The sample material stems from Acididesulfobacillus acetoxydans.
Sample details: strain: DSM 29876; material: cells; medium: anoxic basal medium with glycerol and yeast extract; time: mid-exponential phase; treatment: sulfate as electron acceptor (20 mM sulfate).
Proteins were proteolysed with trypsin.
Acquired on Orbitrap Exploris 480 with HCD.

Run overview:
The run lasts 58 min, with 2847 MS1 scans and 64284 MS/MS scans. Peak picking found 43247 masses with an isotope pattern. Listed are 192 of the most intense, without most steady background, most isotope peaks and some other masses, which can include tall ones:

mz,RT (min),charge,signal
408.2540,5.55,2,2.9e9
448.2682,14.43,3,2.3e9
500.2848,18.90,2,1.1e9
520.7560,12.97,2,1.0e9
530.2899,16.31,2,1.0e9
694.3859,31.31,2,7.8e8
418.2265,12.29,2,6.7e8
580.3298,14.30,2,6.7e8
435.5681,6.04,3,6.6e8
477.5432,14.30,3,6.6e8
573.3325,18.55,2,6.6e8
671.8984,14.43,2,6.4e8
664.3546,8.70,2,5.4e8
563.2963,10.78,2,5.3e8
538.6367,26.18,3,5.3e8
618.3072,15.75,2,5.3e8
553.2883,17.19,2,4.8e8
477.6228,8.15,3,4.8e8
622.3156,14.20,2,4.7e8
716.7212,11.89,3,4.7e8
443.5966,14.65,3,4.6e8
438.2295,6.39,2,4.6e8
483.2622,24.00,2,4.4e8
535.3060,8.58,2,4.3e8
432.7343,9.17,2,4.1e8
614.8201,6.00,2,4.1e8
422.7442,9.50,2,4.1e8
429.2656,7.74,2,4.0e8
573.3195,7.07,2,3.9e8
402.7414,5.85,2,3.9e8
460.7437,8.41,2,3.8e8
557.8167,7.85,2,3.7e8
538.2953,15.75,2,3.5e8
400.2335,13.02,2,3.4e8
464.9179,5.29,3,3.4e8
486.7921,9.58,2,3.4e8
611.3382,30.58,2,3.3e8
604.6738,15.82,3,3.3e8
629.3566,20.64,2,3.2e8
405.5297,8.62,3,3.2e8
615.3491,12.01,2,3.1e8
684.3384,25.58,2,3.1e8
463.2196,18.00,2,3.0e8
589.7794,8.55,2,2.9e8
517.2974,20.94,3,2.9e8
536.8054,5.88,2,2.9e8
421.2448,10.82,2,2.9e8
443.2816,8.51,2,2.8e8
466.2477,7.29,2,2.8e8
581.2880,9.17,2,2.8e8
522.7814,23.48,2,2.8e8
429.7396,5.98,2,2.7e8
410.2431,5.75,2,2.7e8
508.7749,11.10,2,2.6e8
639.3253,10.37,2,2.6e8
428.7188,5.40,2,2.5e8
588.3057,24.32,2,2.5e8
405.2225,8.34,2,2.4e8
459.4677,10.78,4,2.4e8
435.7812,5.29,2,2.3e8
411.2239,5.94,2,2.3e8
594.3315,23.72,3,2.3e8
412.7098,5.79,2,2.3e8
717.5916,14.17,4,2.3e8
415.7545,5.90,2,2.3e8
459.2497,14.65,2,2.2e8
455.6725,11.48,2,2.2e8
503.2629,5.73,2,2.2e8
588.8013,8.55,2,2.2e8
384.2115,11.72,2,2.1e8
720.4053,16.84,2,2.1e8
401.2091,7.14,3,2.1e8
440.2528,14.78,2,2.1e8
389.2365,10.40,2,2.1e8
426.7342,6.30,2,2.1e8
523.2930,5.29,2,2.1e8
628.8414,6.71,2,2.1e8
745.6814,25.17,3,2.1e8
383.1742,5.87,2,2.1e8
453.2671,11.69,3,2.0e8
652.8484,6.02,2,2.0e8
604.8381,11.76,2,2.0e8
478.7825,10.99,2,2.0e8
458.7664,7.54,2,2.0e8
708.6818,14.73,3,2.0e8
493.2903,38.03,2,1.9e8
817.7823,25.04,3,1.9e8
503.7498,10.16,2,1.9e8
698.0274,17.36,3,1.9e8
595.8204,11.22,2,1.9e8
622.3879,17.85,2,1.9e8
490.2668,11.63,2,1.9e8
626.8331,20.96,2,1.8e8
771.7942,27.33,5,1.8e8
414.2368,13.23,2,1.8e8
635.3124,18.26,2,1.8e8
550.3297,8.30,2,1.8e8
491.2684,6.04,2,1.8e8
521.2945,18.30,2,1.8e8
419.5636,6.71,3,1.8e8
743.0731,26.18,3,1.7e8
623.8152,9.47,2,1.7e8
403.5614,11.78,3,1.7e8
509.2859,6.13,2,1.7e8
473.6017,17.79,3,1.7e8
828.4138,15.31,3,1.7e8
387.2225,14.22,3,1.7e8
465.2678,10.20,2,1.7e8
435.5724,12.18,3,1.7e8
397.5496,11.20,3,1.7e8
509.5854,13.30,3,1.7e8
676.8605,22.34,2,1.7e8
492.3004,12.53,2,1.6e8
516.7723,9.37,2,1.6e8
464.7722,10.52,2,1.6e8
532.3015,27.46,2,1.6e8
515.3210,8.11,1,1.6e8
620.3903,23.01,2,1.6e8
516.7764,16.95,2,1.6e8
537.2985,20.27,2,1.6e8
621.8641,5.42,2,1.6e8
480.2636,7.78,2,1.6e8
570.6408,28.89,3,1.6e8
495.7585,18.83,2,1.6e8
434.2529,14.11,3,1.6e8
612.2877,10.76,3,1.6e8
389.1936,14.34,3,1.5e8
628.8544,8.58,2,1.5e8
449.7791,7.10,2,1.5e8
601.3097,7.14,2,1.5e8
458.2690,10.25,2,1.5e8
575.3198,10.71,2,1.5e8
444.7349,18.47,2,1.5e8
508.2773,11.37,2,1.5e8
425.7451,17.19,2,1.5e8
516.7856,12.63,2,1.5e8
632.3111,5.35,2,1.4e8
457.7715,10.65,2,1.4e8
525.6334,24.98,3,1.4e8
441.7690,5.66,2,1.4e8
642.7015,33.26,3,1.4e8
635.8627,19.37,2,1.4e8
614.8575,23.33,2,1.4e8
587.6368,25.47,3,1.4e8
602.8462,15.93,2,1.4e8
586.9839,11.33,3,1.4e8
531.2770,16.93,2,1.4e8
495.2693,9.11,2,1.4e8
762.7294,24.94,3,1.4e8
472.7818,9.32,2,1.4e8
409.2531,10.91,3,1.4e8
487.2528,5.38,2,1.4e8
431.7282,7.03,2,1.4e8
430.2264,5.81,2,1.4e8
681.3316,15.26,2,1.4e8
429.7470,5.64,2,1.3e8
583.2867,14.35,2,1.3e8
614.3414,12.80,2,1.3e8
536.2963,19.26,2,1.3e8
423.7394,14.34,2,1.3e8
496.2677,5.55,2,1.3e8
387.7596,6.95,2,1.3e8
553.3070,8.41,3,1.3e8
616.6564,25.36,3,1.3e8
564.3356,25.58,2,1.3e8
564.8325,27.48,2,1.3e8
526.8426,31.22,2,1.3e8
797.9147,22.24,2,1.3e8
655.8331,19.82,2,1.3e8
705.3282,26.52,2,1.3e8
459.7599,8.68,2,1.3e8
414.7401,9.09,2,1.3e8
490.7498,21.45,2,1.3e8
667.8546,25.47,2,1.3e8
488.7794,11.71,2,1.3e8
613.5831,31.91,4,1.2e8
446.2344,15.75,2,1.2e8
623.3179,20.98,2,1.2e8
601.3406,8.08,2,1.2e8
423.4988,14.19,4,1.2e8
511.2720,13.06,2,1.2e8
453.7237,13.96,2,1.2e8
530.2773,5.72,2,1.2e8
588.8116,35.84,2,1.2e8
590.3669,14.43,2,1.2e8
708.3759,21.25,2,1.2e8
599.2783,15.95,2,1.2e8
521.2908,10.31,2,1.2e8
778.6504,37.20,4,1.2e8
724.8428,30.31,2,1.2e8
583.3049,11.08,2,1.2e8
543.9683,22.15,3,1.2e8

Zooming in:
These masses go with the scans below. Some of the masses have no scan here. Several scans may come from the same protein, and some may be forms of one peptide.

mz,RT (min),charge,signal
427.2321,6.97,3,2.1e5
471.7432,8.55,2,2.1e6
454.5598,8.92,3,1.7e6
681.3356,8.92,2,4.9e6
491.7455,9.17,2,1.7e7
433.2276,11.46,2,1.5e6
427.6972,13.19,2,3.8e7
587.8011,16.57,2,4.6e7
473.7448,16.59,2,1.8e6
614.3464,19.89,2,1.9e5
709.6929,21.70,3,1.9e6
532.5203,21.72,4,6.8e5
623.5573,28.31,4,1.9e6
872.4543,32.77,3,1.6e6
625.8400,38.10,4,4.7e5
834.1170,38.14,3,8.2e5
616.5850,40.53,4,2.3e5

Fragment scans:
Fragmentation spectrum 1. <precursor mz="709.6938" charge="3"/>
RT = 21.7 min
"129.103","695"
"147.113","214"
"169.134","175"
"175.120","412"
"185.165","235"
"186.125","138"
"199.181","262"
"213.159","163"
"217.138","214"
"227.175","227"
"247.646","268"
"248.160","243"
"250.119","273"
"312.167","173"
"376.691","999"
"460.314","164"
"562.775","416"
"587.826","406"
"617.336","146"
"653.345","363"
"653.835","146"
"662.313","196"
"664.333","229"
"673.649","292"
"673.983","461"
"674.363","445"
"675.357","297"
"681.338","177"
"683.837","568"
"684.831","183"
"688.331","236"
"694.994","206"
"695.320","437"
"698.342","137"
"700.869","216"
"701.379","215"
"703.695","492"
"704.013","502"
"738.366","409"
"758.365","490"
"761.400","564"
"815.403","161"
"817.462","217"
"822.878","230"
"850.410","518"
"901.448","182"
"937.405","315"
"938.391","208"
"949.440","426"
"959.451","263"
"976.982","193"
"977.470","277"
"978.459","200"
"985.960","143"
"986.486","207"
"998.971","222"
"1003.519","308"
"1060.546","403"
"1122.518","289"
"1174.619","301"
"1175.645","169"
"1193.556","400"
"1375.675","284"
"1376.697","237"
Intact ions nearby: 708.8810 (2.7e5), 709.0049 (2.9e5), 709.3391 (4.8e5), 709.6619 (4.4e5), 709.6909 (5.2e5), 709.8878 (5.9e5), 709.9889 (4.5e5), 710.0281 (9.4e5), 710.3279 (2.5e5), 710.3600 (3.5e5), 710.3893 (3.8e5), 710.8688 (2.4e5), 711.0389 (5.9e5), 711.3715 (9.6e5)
Candidate sequences:
- IVNRYDIEGISDEEYRR	99%
From: AIR synthase related protein, C-terminal domain (DEACI_1918, A0A8S0WNE0)
Annotation: 175.120 is y1; 185.165 is a2; 213.159 is b2; 247.646 is y3^2; 312.167 is y4^2; 376.691 is y5^2; 562.775 is y9^2; 683.837 is y11^2; 703.695 is p-18^3; 704.013 is p-17^3; 761.400 is b6; 822.878 is y13^2; 937.405 is y7-17; 949.440 is y15-17^2; 976.982 is b16^2; 986.486 is b8-17; 998.971 is y16-17^2; 1003.519 is b8; 1060.546 is b9; 1375.675 is b12

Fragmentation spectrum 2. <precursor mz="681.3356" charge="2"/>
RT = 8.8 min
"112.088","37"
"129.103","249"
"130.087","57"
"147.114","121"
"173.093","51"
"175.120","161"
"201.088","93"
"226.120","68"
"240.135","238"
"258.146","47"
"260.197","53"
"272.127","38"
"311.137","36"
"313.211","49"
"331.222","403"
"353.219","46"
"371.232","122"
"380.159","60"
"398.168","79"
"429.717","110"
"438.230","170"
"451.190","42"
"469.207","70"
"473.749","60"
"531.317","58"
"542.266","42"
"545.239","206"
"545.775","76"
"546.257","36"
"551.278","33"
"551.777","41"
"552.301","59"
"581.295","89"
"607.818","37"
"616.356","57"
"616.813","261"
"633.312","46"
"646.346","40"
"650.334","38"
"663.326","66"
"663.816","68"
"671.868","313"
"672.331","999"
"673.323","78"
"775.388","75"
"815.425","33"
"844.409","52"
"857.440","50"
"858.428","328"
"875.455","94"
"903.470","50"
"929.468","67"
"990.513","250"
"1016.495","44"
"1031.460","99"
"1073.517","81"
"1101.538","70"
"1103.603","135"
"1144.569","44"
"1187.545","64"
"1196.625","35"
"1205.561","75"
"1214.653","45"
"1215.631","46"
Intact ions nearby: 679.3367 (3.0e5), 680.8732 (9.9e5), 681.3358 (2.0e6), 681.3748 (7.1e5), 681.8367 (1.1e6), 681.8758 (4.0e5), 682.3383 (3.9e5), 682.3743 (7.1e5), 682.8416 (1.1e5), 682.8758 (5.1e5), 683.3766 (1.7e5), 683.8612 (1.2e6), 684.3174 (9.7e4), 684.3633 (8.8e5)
Candidate sequences:
- EAAGSAPQFGDRR	99%
From: Delta-aminolevulinic acid dehydratase (DEACI_2420, A0A8S0WGB8)
Annotation: 112.088 is immonium R-17; 173.093 is a2; 175.120 is y1; 201.088 is b2; 226.120 is internal-PQ; 272.127 is b3; 311.137 is b4-18; 313.211 is y2-18; 331.222 is y2; 398.168 is b5-18; 429.717 is y7-17^2; 438.230 is y7^2; 469.207 is b6-18; 473.749 is y8^2; 545.239 is internal-PQFGD; 545.775 is y10^2; 581.295 is y11^2; 616.813 is y12^2; 633.312 is y5-17; 650.334 is y5; 672.331 is p-18^2; 857.440 is y7-18; 858.428 is y7-17; 875.455 is y7; 929.468 is y8-17; 1016.495 is y9-17; 1031.460 is b11; 1073.517 is y10-17; 1144.569 is y11-17; 1187.545 is b12
Further peaks fit a co-eluting peptide: EKISKEDAEALK, 2+, precursor 680.87. Ions: 147.114 is y1; 258.146 is b2; 260.197 is y2; 371.232 is b3; 531.317 is y5; 646.346 is y6; 775.388 is y7; 990.513 is y9; 1103.603 is y10

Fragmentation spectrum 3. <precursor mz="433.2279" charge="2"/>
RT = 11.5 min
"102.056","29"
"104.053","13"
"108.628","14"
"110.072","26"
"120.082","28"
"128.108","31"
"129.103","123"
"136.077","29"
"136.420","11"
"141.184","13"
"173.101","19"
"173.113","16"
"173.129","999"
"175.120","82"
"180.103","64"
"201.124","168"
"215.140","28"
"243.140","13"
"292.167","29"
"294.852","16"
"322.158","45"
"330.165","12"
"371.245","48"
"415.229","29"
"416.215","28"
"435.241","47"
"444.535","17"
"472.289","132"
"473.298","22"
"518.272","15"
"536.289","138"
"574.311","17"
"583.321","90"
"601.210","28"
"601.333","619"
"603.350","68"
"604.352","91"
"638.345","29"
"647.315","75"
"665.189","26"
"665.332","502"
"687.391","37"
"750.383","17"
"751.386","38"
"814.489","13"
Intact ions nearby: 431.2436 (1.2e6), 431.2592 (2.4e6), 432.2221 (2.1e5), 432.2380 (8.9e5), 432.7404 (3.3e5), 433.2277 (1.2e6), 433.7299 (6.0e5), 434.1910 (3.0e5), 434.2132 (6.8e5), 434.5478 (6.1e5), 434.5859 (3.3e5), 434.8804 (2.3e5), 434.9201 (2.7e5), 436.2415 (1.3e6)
Candidate sequences:
- SIETLM[Oxidation]R	99%
From: Metal-sensitive transcriptional repressor (DEACI_1020, A0A8S0XVL3)
Annotation: 102.056 is immonium E; 104.053 is immonium M; 173.129 is a2; 175.120 is y1; 201.124 is b2; 215.140 is internal-TL; 322.158 is y2; 330.165 is b3; 435.241 is y3; 472.289 is y4-64; 536.289 is y4; 601.333 is y5-64; 647.315 is y5-18; 665.332 is y5

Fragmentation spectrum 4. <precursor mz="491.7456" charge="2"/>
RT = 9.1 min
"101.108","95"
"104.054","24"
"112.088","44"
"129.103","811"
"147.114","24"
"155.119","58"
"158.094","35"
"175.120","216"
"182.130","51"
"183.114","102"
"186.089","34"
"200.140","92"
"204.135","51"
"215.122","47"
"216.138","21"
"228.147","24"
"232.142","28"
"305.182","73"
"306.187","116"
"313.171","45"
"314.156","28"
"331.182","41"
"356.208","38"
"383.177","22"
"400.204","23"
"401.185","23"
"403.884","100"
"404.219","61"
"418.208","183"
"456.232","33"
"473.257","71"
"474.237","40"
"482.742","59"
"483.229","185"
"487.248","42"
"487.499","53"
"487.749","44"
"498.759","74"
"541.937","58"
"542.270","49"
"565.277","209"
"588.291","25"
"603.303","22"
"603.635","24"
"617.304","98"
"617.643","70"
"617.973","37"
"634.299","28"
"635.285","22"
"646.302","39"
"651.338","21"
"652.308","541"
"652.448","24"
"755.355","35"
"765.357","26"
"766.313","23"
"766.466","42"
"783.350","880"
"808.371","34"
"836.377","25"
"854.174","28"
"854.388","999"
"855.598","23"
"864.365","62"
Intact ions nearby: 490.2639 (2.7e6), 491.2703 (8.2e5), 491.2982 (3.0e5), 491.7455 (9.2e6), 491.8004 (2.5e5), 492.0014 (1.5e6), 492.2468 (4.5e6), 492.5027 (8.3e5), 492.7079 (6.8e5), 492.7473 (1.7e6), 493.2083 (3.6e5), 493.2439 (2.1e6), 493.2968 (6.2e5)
Candidate sequences:
- KAMSFGADR	99%
From: Electron transfer flavoprotein small subunit (DEACI_2541, A0A8S0WZA0)
Annotation: 101.108 is a1; 104.054 is immonium M; 112.088 is immonium R-17; 158.094 is y1-17; 175.120 is y1; 182.130 is b2-18; 183.114 is b2-17; 200.140 is b2; 313.171 is b3-18; 314.156 is b3-17; 331.182 is b3; 383.177 is y7-18^2; 400.204 is b4-18; 401.185 is b4-17; 482.742 is p-18^2; 483.229 is p-17^2; 634.299 is y6-18; 635.285 is y6-17; 652.308 is y6; 783.350 is y7; 808.371 is b8; 836.377 is y8-18; 854.388 is y8

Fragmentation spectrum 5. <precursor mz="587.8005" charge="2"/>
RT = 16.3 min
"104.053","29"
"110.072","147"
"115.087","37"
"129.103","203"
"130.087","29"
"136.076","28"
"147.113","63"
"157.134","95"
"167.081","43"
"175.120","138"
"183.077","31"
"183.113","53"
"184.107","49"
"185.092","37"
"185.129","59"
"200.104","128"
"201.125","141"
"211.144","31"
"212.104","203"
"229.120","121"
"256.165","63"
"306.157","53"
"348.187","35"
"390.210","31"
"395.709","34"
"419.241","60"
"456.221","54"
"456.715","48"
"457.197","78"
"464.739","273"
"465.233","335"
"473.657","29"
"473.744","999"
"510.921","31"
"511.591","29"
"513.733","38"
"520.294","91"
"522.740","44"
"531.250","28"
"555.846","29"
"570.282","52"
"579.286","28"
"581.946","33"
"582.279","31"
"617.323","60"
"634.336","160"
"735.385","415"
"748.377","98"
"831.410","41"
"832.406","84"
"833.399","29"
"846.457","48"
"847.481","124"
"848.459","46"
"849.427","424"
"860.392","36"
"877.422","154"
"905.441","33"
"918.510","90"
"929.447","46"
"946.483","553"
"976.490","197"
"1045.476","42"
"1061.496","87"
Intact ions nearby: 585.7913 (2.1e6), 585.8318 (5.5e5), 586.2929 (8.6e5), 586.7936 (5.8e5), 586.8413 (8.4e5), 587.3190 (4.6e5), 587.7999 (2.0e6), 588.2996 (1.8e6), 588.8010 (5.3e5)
Candidate sequences:
- IDPNTNTLMR	99%
From: Electron transfer flavoprotein small subunit (DEACI_2541, A0A8S0WZA0)
Annotation: 104.053 is immonium M; 175.120 is y1; 184.107 is internal-PN-28; 201.125 is a2; 212.104 is internal-PN; 229.120 is b2; 306.157 is y2; 419.241 is y3; 464.739 is y8-18^2; 465.233 is y8-17^2; 473.744 is y8^2; 520.294 is y4; 522.740 is y9-17^2; 531.250 is y9^2; 579.286 is p-17^2; 634.336 is y5; 735.385 is y6; 831.410 is y7-18; 832.406 is y7-17; 849.427 is y7; 929.447 is y8-17; 946.483 is y8; 1061.496 is y9

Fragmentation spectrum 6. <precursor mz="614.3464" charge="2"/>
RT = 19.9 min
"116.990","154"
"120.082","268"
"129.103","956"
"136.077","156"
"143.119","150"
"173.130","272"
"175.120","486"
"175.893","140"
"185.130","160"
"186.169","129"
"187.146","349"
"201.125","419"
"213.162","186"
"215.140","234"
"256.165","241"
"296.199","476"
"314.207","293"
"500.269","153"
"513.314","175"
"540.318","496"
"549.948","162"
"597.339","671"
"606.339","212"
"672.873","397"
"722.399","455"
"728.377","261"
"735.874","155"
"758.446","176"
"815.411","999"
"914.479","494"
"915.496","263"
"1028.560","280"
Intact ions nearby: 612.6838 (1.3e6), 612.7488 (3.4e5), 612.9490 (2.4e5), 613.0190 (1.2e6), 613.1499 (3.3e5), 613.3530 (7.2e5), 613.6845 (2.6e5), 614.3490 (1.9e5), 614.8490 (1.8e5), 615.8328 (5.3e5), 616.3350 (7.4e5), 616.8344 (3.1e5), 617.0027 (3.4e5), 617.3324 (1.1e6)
Candidate sequences:
- VTIVSMGPPQAK	99%
From: Electron transfer flavoprotein small subunit (DEACI_2541, A0A8S0WZA0)
Annotation: 129.103 is y1-18; 173.130 is a2; 187.146 is internal-TI-28; 201.125 is b2; 213.162 is internal-IV; 215.140 is internal-TI; 296.199 is b3-18; 314.207 is b3; 540.318 is y5; 597.339 is y6; 728.377 is y7; 815.411 is y8; 914.479 is y9

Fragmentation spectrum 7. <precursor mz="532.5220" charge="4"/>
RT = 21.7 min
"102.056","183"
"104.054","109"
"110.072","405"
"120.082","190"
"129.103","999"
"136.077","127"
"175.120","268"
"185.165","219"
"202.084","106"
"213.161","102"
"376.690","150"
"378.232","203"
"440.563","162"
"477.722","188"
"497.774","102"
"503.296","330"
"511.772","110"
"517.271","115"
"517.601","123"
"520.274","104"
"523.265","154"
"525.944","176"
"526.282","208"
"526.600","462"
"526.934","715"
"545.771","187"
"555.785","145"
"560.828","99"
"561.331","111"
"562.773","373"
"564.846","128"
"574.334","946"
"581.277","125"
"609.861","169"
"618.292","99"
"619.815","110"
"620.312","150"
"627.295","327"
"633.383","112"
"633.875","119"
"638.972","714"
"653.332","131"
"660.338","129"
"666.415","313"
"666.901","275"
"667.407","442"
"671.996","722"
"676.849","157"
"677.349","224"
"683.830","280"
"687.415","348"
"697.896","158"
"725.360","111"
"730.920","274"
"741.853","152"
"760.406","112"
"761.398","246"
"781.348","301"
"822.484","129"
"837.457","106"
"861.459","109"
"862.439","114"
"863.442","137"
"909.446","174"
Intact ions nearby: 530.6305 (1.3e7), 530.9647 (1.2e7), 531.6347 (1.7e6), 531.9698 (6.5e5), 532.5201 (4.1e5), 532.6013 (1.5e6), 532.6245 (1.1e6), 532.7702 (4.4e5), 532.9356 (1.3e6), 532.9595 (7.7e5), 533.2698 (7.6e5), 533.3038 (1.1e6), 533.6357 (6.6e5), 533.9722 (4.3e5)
The same neutral mass as scan 1, at another charge and at about the same time. Recurring here: that scan's b2, b6, y1, y5^2 and y9^2.
Candidate sequences:
- IVNRYDIEGISDEEYRR	99%
From: AIR synthase related protein, C-terminal domain (DEACI_1918, A0A8S0WNE0)
Annotation: 102.056 is immonium E; 136.077 is immonium Y; 175.120 is y1; 185.165 is a2; 213.161 is b2; 376.690 is y5^2; 477.722 is y7^2; 562.773 is y9^2; 618.292 is y10-18^2; 627.295 is y10^2; 638.972 is y15^3; 671.996 is y16^3; 761.398 is b6

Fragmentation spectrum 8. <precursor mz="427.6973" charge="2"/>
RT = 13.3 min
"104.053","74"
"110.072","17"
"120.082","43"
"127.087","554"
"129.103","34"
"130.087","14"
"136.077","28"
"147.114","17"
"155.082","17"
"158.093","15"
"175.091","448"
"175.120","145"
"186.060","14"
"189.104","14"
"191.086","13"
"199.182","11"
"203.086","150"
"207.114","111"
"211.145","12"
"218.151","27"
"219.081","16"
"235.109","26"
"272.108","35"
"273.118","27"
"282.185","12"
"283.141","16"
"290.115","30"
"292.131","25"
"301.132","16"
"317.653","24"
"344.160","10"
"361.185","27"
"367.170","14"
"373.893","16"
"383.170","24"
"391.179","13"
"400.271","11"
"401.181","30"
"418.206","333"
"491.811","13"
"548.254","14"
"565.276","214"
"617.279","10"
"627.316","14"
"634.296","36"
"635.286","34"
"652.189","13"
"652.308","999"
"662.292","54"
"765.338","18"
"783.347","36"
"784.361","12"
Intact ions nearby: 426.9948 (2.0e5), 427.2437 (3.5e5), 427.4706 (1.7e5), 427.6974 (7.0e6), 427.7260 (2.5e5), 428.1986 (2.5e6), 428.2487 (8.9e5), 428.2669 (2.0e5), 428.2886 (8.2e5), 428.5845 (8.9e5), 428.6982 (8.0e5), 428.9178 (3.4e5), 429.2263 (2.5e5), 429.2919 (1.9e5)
Relative to scan 4, this peptide measures about 128.10 Da lighter. Recurring here: that scan's y1, y6 and y7. Shifted by that mass: scan 4's b3 to 203.086 (b2 here).
Candidate sequences:
- AMSFGADR	99%
From: Electron transfer flavoprotein small subunit (DEACI_2541, A0A8S0WZA0)
Annotation: 104.053 is immonium M; 120.082 is immonium F; 158.093 is y1-17; 175.091 is a2; 175.120 is y1; 191.086 is internal-MS-28; 203.086 is b2; 207.114 is internal-SF-28; 219.081 is internal-MS; 235.109 is internal-SF; 272.108 is b3-18; 273.118 is y2-17; 283.141 is y5^2; 290.115 is b3; 292.131 is internal-SFG; 317.653 is y6-18^2; 344.160 is y3-17; 361.185 is y3; 383.170 is y7-18^2; 401.181 is y4-17; 418.206 is y4; 548.254 is y5-17; 565.276 is y5; 634.296 is y6-18; 635.286 is y6-17; 652.308 is y6; 765.338 is y7-18; 783.347 is y7

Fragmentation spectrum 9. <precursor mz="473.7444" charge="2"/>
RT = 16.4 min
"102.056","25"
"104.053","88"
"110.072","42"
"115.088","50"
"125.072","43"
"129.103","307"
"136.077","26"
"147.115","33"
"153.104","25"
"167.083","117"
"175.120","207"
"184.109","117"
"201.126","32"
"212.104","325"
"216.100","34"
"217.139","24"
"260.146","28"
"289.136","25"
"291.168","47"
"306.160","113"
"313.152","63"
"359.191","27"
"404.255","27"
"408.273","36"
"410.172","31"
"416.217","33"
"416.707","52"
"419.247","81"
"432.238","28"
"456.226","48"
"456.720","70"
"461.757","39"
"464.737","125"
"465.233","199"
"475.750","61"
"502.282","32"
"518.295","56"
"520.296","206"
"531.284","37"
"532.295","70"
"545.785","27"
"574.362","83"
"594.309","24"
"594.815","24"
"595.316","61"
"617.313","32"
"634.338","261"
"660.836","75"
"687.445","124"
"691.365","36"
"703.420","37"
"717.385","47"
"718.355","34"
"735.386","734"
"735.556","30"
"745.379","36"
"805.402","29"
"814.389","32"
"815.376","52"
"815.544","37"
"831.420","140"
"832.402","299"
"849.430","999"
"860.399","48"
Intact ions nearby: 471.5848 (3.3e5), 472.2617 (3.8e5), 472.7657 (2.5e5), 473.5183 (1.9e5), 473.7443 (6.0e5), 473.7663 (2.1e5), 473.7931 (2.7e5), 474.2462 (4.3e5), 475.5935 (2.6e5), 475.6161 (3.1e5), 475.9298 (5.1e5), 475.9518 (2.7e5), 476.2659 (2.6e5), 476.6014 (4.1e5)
Against scan 5, the neutral mass is about 228.11 Da lighter. The two peak together, so the shorter may have broken off the longer in the ion source. The peaks in common include that scan's y1, y2, y3, y4, y5, y6 and y7.
Candidate sequences:
- PNTNTLMR	99%
From: Electron transfer flavoprotein small subunit (DEACI_2541, A0A8S0WZA0)
Annotation: 104.053 is immonium M; 175.120 is y1; 184.109 is a2; 212.104 is b2; 216.100 is internal-NT; 289.136 is y2-17; 306.160 is y2; 313.152 is b3; 359.191 is y6-18^2; 410.172 is b4-17; 416.217 is y7-18^2; 416.707 is y7-17^2; 419.247 is y3; 464.737 is p-18^2; 465.233 is p-17^2; 502.282 is y4-18; 520.296 is y4; 617.313 is y5-17; 634.338 is y5; 718.355 is y6-17; 735.386 is y6; 831.420 is y7-18; 832.402 is y7-17; 849.430 is y7

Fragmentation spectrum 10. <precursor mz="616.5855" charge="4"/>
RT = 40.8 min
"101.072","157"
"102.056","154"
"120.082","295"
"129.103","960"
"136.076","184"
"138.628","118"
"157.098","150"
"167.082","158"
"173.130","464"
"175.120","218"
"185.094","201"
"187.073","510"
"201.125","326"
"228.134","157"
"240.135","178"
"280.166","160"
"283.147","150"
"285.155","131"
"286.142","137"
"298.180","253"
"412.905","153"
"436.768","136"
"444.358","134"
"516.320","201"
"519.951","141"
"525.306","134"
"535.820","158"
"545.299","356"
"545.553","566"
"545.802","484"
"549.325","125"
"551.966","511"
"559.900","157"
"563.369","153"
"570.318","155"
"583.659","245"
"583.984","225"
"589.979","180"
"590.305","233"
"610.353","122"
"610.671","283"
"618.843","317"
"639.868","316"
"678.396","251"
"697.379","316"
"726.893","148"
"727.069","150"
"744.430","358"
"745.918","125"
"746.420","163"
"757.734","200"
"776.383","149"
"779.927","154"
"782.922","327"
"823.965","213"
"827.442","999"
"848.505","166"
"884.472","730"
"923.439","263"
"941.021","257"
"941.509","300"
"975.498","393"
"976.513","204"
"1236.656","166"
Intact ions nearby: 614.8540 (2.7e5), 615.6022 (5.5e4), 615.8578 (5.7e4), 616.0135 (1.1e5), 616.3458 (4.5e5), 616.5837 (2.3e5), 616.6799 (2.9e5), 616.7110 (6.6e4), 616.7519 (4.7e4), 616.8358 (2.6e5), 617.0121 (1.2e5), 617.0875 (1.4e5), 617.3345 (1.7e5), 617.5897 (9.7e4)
Candidate sequences:
- EGVPSIINPYDAHALEEAIRLR	90%
From: Electron transfer flavoprotein small subunit (DEACI_2541, A0A8S0WZA0)
Annotation: 102.056 is a1; 136.076 is immonium Y; 175.120 is y1; 187.073 is b2; 280.166 is internal-PSI-18; 286.142 is b3; 298.180 is internal-PSI; 525.306 is internal-PSIIN; 535.820 is y9^2; 545.299 is y19^4; 545.553 is y19^4 13C; 545.802 is y19^4 13C2; 551.966 is y14^3; 589.979 is y15^3; 639.868 is y11^2; 678.396 is b7-18; 697.379 is y12^2; 827.442 is y14^2; 884.472 is y15^2; 941.021 is y16^2

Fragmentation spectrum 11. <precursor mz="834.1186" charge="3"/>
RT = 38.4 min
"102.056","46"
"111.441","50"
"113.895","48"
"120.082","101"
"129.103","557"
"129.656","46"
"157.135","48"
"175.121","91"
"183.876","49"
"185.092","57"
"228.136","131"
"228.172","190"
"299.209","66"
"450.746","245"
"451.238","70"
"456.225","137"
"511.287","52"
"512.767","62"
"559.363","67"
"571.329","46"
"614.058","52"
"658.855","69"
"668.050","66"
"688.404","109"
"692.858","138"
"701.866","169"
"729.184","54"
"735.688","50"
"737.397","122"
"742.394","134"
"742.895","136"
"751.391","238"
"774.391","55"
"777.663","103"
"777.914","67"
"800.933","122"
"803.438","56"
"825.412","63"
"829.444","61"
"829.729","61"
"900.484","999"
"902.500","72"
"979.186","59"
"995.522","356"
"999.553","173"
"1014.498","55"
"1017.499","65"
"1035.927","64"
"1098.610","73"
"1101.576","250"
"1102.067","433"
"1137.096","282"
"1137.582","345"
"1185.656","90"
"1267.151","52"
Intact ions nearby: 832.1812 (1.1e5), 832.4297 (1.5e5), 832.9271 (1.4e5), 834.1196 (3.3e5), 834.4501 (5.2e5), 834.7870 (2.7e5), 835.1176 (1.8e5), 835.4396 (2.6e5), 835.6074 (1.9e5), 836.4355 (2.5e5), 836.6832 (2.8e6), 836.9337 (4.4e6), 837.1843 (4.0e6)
Candidate sequences:
- VKAPDPARDFFASVVPDEALLSR	99%
From: AIR synthase related protein, C-terminal domain (DEACI_1918, A0A8S0WNE0)
Annotation: 102.056 is immonium E; 120.082 is immonium F; 175.121 is y1; 228.172 is b2; 299.209 is b3; 450.746 is y8^2; 511.287 is b5; 559.363 is y5; 688.404 is y6; 692.858 is b13-18^2; 701.866 is b13^2; 742.394 is b14-18^2; 742.895 is b14-17^2; 751.391 is b14^2; 800.933 is b15^2; 803.438 is y7; 900.484 is y8; 995.522 is y18^2; 999.553 is y9; 1098.610 is y10; 1101.576 is y20^2; 1137.096 is y21^2; 1185.656 is y11

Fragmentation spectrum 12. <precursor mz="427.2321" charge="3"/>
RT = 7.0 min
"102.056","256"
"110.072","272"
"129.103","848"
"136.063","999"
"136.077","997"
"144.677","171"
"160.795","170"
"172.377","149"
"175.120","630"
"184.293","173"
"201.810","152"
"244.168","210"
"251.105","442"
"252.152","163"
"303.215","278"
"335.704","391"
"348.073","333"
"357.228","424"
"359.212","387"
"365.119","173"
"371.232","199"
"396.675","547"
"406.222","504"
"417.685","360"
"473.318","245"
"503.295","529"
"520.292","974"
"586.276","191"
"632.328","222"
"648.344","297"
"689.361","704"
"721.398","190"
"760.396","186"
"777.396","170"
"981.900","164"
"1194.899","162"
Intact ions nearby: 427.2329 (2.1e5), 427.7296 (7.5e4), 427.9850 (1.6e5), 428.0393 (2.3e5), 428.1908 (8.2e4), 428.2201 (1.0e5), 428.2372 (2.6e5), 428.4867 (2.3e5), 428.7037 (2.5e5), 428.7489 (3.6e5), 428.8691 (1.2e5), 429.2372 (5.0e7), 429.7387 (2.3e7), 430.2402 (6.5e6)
Candidate sequences:
- RSLYAGEAEKR	99%
From: AIR synthase related protein, C-terminal domain (DEACI_1918, A0A8S0WNE0)
Annotation: 102.056 is immonium E; 136.077 is immonium Y; 175.120 is y1; 252.152 is y4^2; 303.215 is y2; 357.228 is b3; 503.295 is y4; 520.292 is b4; 648.344 is b6; 689.361 is y6; 760.396 is y7; 777.396 is b7

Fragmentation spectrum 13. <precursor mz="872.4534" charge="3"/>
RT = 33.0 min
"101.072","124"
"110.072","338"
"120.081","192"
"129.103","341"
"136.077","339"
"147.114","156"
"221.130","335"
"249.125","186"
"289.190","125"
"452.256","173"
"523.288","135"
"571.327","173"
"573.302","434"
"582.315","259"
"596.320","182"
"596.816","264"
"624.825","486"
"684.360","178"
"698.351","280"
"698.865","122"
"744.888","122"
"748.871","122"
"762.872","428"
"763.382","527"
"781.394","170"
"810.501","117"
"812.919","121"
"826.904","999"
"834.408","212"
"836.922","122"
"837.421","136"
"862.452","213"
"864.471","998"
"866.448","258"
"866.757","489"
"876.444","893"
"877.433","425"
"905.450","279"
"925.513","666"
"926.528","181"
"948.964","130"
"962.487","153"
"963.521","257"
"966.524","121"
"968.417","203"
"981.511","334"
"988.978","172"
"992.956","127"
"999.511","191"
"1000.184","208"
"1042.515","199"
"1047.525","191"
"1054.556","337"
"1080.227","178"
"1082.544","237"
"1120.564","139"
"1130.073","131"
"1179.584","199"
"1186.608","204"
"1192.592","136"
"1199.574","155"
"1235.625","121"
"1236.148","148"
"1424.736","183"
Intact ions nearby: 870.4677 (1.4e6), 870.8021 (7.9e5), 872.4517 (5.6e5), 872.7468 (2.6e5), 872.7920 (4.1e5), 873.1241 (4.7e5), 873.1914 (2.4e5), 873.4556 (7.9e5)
Candidate sequences:
- VGAIREALDEHGFEQVPIMAYAAK	99%
From: Delta-aminolevulinic acid dehydratase (DEACI_2420, A0A8S0WGB8)
Annotation: 101.072 is immonium Q; 110.072 is immonium H; 120.081 is immonium F; 129.103 is a2; 136.077 is immonium Y; 147.114 is y1; 289.190 is y3; 452.256 is y4; 523.288 is y5; 596.320 is b11^2; 624.825 is b12^2; 684.360 is y12^2; 698.351 is b13^2; 762.872 is b14^2; 781.394 is y14^2; 826.904 is b15^2; 836.922 is y15-18^2; 837.421 is y15-18^2 13C; 864.471 is y8; 866.448 is p-18^3; 866.757 is p-17^3; 876.444 is b16^2; 925.513 is b9; 963.521 is y9; 981.511 is b18^2; 1054.556 is b10; 1082.544 is b20^2; 1199.574 is b22^2; 1424.736 is y13

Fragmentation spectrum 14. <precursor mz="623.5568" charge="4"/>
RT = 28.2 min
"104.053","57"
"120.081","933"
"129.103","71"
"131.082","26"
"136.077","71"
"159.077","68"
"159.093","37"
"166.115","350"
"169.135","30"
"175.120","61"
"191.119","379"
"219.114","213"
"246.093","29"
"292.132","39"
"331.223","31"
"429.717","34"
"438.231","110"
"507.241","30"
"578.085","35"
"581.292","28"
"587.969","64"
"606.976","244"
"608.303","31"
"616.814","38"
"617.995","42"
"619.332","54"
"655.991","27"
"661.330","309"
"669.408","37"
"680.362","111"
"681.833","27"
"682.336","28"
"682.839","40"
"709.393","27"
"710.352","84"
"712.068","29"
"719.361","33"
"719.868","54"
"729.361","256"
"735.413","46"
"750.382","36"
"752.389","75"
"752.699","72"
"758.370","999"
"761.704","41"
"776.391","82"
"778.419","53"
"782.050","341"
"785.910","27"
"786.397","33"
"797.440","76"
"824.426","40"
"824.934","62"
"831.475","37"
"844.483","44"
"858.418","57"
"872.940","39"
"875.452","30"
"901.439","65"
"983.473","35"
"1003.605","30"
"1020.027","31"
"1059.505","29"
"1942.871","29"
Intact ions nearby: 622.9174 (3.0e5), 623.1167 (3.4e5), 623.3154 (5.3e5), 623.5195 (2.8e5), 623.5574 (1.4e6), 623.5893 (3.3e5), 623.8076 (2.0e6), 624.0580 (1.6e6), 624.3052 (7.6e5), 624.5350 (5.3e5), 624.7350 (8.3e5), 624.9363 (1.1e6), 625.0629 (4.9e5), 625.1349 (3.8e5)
Against scan 2, this peptide measures about 1129.54 Da heavier. The peaks in common include scan 2's y1, y2, y7, y7^2, y11^2 and y12^2.
Candidate sequences:
- FASGFYGPFREAAGSAPQFGDRR	99%
From: Delta-aminolevulinic acid dehydratase (DEACI_2420, A0A8S0WGB8)
Annotation: 120.081 is immonium F; 131.082 is internal-AS-28; 136.077 is immonium Y; 159.077 is internal-AS; 166.115 is y2^2; 175.120 is y1; 191.119 is a2; 219.114 is b2; 292.132 is internal-SGF; 331.223 is y2; 429.717 is y7-17^2; 438.231 is y7^2; 581.292 is y11^2; 587.969 is y16^3; 606.976 is y17^3; 608.303 is y12-17^2; 616.814 is y12^2; 661.330 is y18^3; 710.352 is y19^3; 729.361 is y20^3; 750.382 is y14-18^2; 758.370 is y21^3; 782.050 is y22^3; 872.940 is y16-17^2; 875.452 is y7; 901.439 is y17-17^2

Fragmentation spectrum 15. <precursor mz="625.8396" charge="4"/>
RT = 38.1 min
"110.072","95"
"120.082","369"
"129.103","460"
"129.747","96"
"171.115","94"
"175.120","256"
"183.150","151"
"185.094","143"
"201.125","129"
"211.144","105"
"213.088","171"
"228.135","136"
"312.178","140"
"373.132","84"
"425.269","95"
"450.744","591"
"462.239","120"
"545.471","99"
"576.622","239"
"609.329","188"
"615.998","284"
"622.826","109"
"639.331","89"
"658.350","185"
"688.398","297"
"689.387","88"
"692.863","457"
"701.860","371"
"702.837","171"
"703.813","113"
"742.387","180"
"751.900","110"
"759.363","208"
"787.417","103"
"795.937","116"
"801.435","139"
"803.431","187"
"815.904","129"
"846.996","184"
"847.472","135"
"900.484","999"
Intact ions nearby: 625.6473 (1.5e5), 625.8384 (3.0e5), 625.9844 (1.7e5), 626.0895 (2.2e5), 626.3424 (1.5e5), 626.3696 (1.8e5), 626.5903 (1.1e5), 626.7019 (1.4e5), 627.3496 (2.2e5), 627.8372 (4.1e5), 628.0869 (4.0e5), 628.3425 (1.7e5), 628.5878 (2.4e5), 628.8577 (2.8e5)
The same neutral mass as scan 11, in a different charge state and at about the same time. Shared peaks include scan 11's b13^2, y1, y6, y7, y8 and y8^2.
Candidate sequences:
- VKAPDPARDFFASVVPDEALLSR	90%
From: AIR synthase related protein, C-terminal domain (DEACI_1918, A0A8S0WNE0)
Annotation: 120.082 is immonium F; 175.120 is y1; 185.094 is internal-PD-28; 201.125 is internal-LS; 211.144 is b2-17; 213.088 is internal-PD; 450.744 is y8^2; 622.826 is b11^2; 658.350 is b12^2; 688.398 is y6; 692.863 is b13-18^2; 701.860 is b13^2; 742.387 is b14-18^2; 803.431 is y7; 900.484 is y8

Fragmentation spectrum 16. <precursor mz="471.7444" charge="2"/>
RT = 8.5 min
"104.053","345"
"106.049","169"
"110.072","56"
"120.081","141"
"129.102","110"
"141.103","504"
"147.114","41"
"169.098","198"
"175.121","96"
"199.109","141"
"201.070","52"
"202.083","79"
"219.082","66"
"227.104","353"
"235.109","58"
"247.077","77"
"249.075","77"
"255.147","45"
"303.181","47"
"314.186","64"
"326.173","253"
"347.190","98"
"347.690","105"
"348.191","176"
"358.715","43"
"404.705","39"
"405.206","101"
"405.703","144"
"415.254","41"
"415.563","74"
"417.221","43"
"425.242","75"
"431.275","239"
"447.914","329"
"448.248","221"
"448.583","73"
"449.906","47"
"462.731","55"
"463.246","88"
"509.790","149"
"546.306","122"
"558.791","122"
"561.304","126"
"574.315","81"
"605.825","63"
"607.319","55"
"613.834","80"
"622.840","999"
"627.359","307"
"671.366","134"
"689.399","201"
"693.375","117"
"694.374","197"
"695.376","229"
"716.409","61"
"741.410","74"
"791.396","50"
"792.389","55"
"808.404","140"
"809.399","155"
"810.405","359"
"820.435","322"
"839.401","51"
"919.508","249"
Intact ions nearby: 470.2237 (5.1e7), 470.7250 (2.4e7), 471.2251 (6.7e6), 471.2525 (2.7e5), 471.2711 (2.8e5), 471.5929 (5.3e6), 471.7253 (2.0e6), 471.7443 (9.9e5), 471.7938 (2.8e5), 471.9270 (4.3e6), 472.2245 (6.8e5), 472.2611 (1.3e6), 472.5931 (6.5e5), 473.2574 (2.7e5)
Candidate sequences:
- NSNPLQNR	90%
From: Metal-sensitive transcriptional repressor (DEACI_1020, A0A8S0XVL3)
Annotation: 175.121 is y1; 202.083 is b2; 314.186 is y5^2; 417.221 is y3; 462.731 is p-18^2; 627.359 is y5; 741.410 is y6
Further peaks fit a co-eluting peptide: MDFDQRK, 2+, precursor 470.22. Ions: 147.114 is y1; 247.077 is b2; 431.275 is y3; 546.306 is y4; 693.375 is y5; 808.404 is y6

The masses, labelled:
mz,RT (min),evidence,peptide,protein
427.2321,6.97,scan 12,RSLYAGEAEKR,"AIR synthase related protein, C-terminal domain (A0A8S0WNE0)"
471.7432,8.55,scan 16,NSNPLQNR,Metal-sensitive transcriptional repressor (A0A8S0XVL3)
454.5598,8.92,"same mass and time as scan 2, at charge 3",EAAGSAPQFGDRR,Delta-aminolevulinic acid dehydratase (A0A8S0WGB8)
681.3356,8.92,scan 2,EAAGSAPQFGDRR,Delta-aminolevulinic acid dehydratase (A0A8S0WGB8)
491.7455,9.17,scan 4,KAMSFGADR,Electron transfer flavoprotein small subunit (A0A8S0WZA0)
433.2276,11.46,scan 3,SIETLM[Oxidation]R,Metal-sensitive transcriptional repressor (A0A8S0XVL3)
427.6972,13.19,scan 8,AMSFGADR,Electron transfer flavoprotein small subunit (A0A8S0WZA0)
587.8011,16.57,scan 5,IDPNTNTLMR,Electron transfer flavoprotein small subunit (A0A8S0WZA0)
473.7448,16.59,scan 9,PNTNTLMR,Electron transfer flavoprotein small subunit (A0A8S0WZA0)
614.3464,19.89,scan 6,VTIVSMGPPQAK,Electron transfer flavoprotein small subunit (A0A8S0WZA0)
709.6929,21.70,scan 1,IVNRYDIEGISDEEYRR,"AIR synthase related protein, C-terminal domain (A0A8S0WNE0)"
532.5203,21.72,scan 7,IVNRYDIEGISDEEYRR,"AIR synthase related protein, C-terminal domain (A0A8S0WNE0)"
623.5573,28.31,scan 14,FASGFYGPFREAAGSAPQFGDRR,Delta-aminolevulinic acid dehydratase (A0A8S0WGB8)
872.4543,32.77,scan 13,VGAIREALDEHGFEQVPIMAYAAK,Delta-aminolevulinic acid dehydratase (A0A8S0WGB8)
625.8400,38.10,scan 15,VKAPDPARDFFASVVPDEALLSR,"AIR synthase related protein, C-terminal domain (A0A8S0WNE0)"
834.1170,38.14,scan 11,VKAPDPARDFFASVVPDEALLSR,"AIR synthase related protein, C-terminal domain (A0A8S0WNE0)"
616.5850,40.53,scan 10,EGVPSIINPYDAHALEEAIRLR,Electron transfer flavoprotein small subunit (A0A8S0WZA0)

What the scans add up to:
- Scans 1, 7, 11, 12 and 15: 3 peptides of AIR synthase related protein, C-terminal domain (DEACI_1918, A0A8S0WNE0). These scans cover residues 92-108, 314-324 and 673-695 of its 1321 residues.
- Scans 2, 13 and 14: 3 peptides of Delta-aminolevulinic acid dehydratase (DEACI_2420, A0A8S0WGB8). These scans cover residues 171-217 of its 324 residues.
- Scans 3 and 16: 2 peptides of Metal-sensitive transcriptional repressor (DEACI_1020, A0A8S0XVL3). These scans cover residues 3-10 and 83-89 of its 112 residues.
- Scans 4, 5, 6, 8, 9 and 10: 6 peptides of Electron transfer flavoprotein small subunit (DEACI_2541, A0A8S0WZA0). These scans cover residues 18-49, 56-67 and 72-80 of its 277 residues.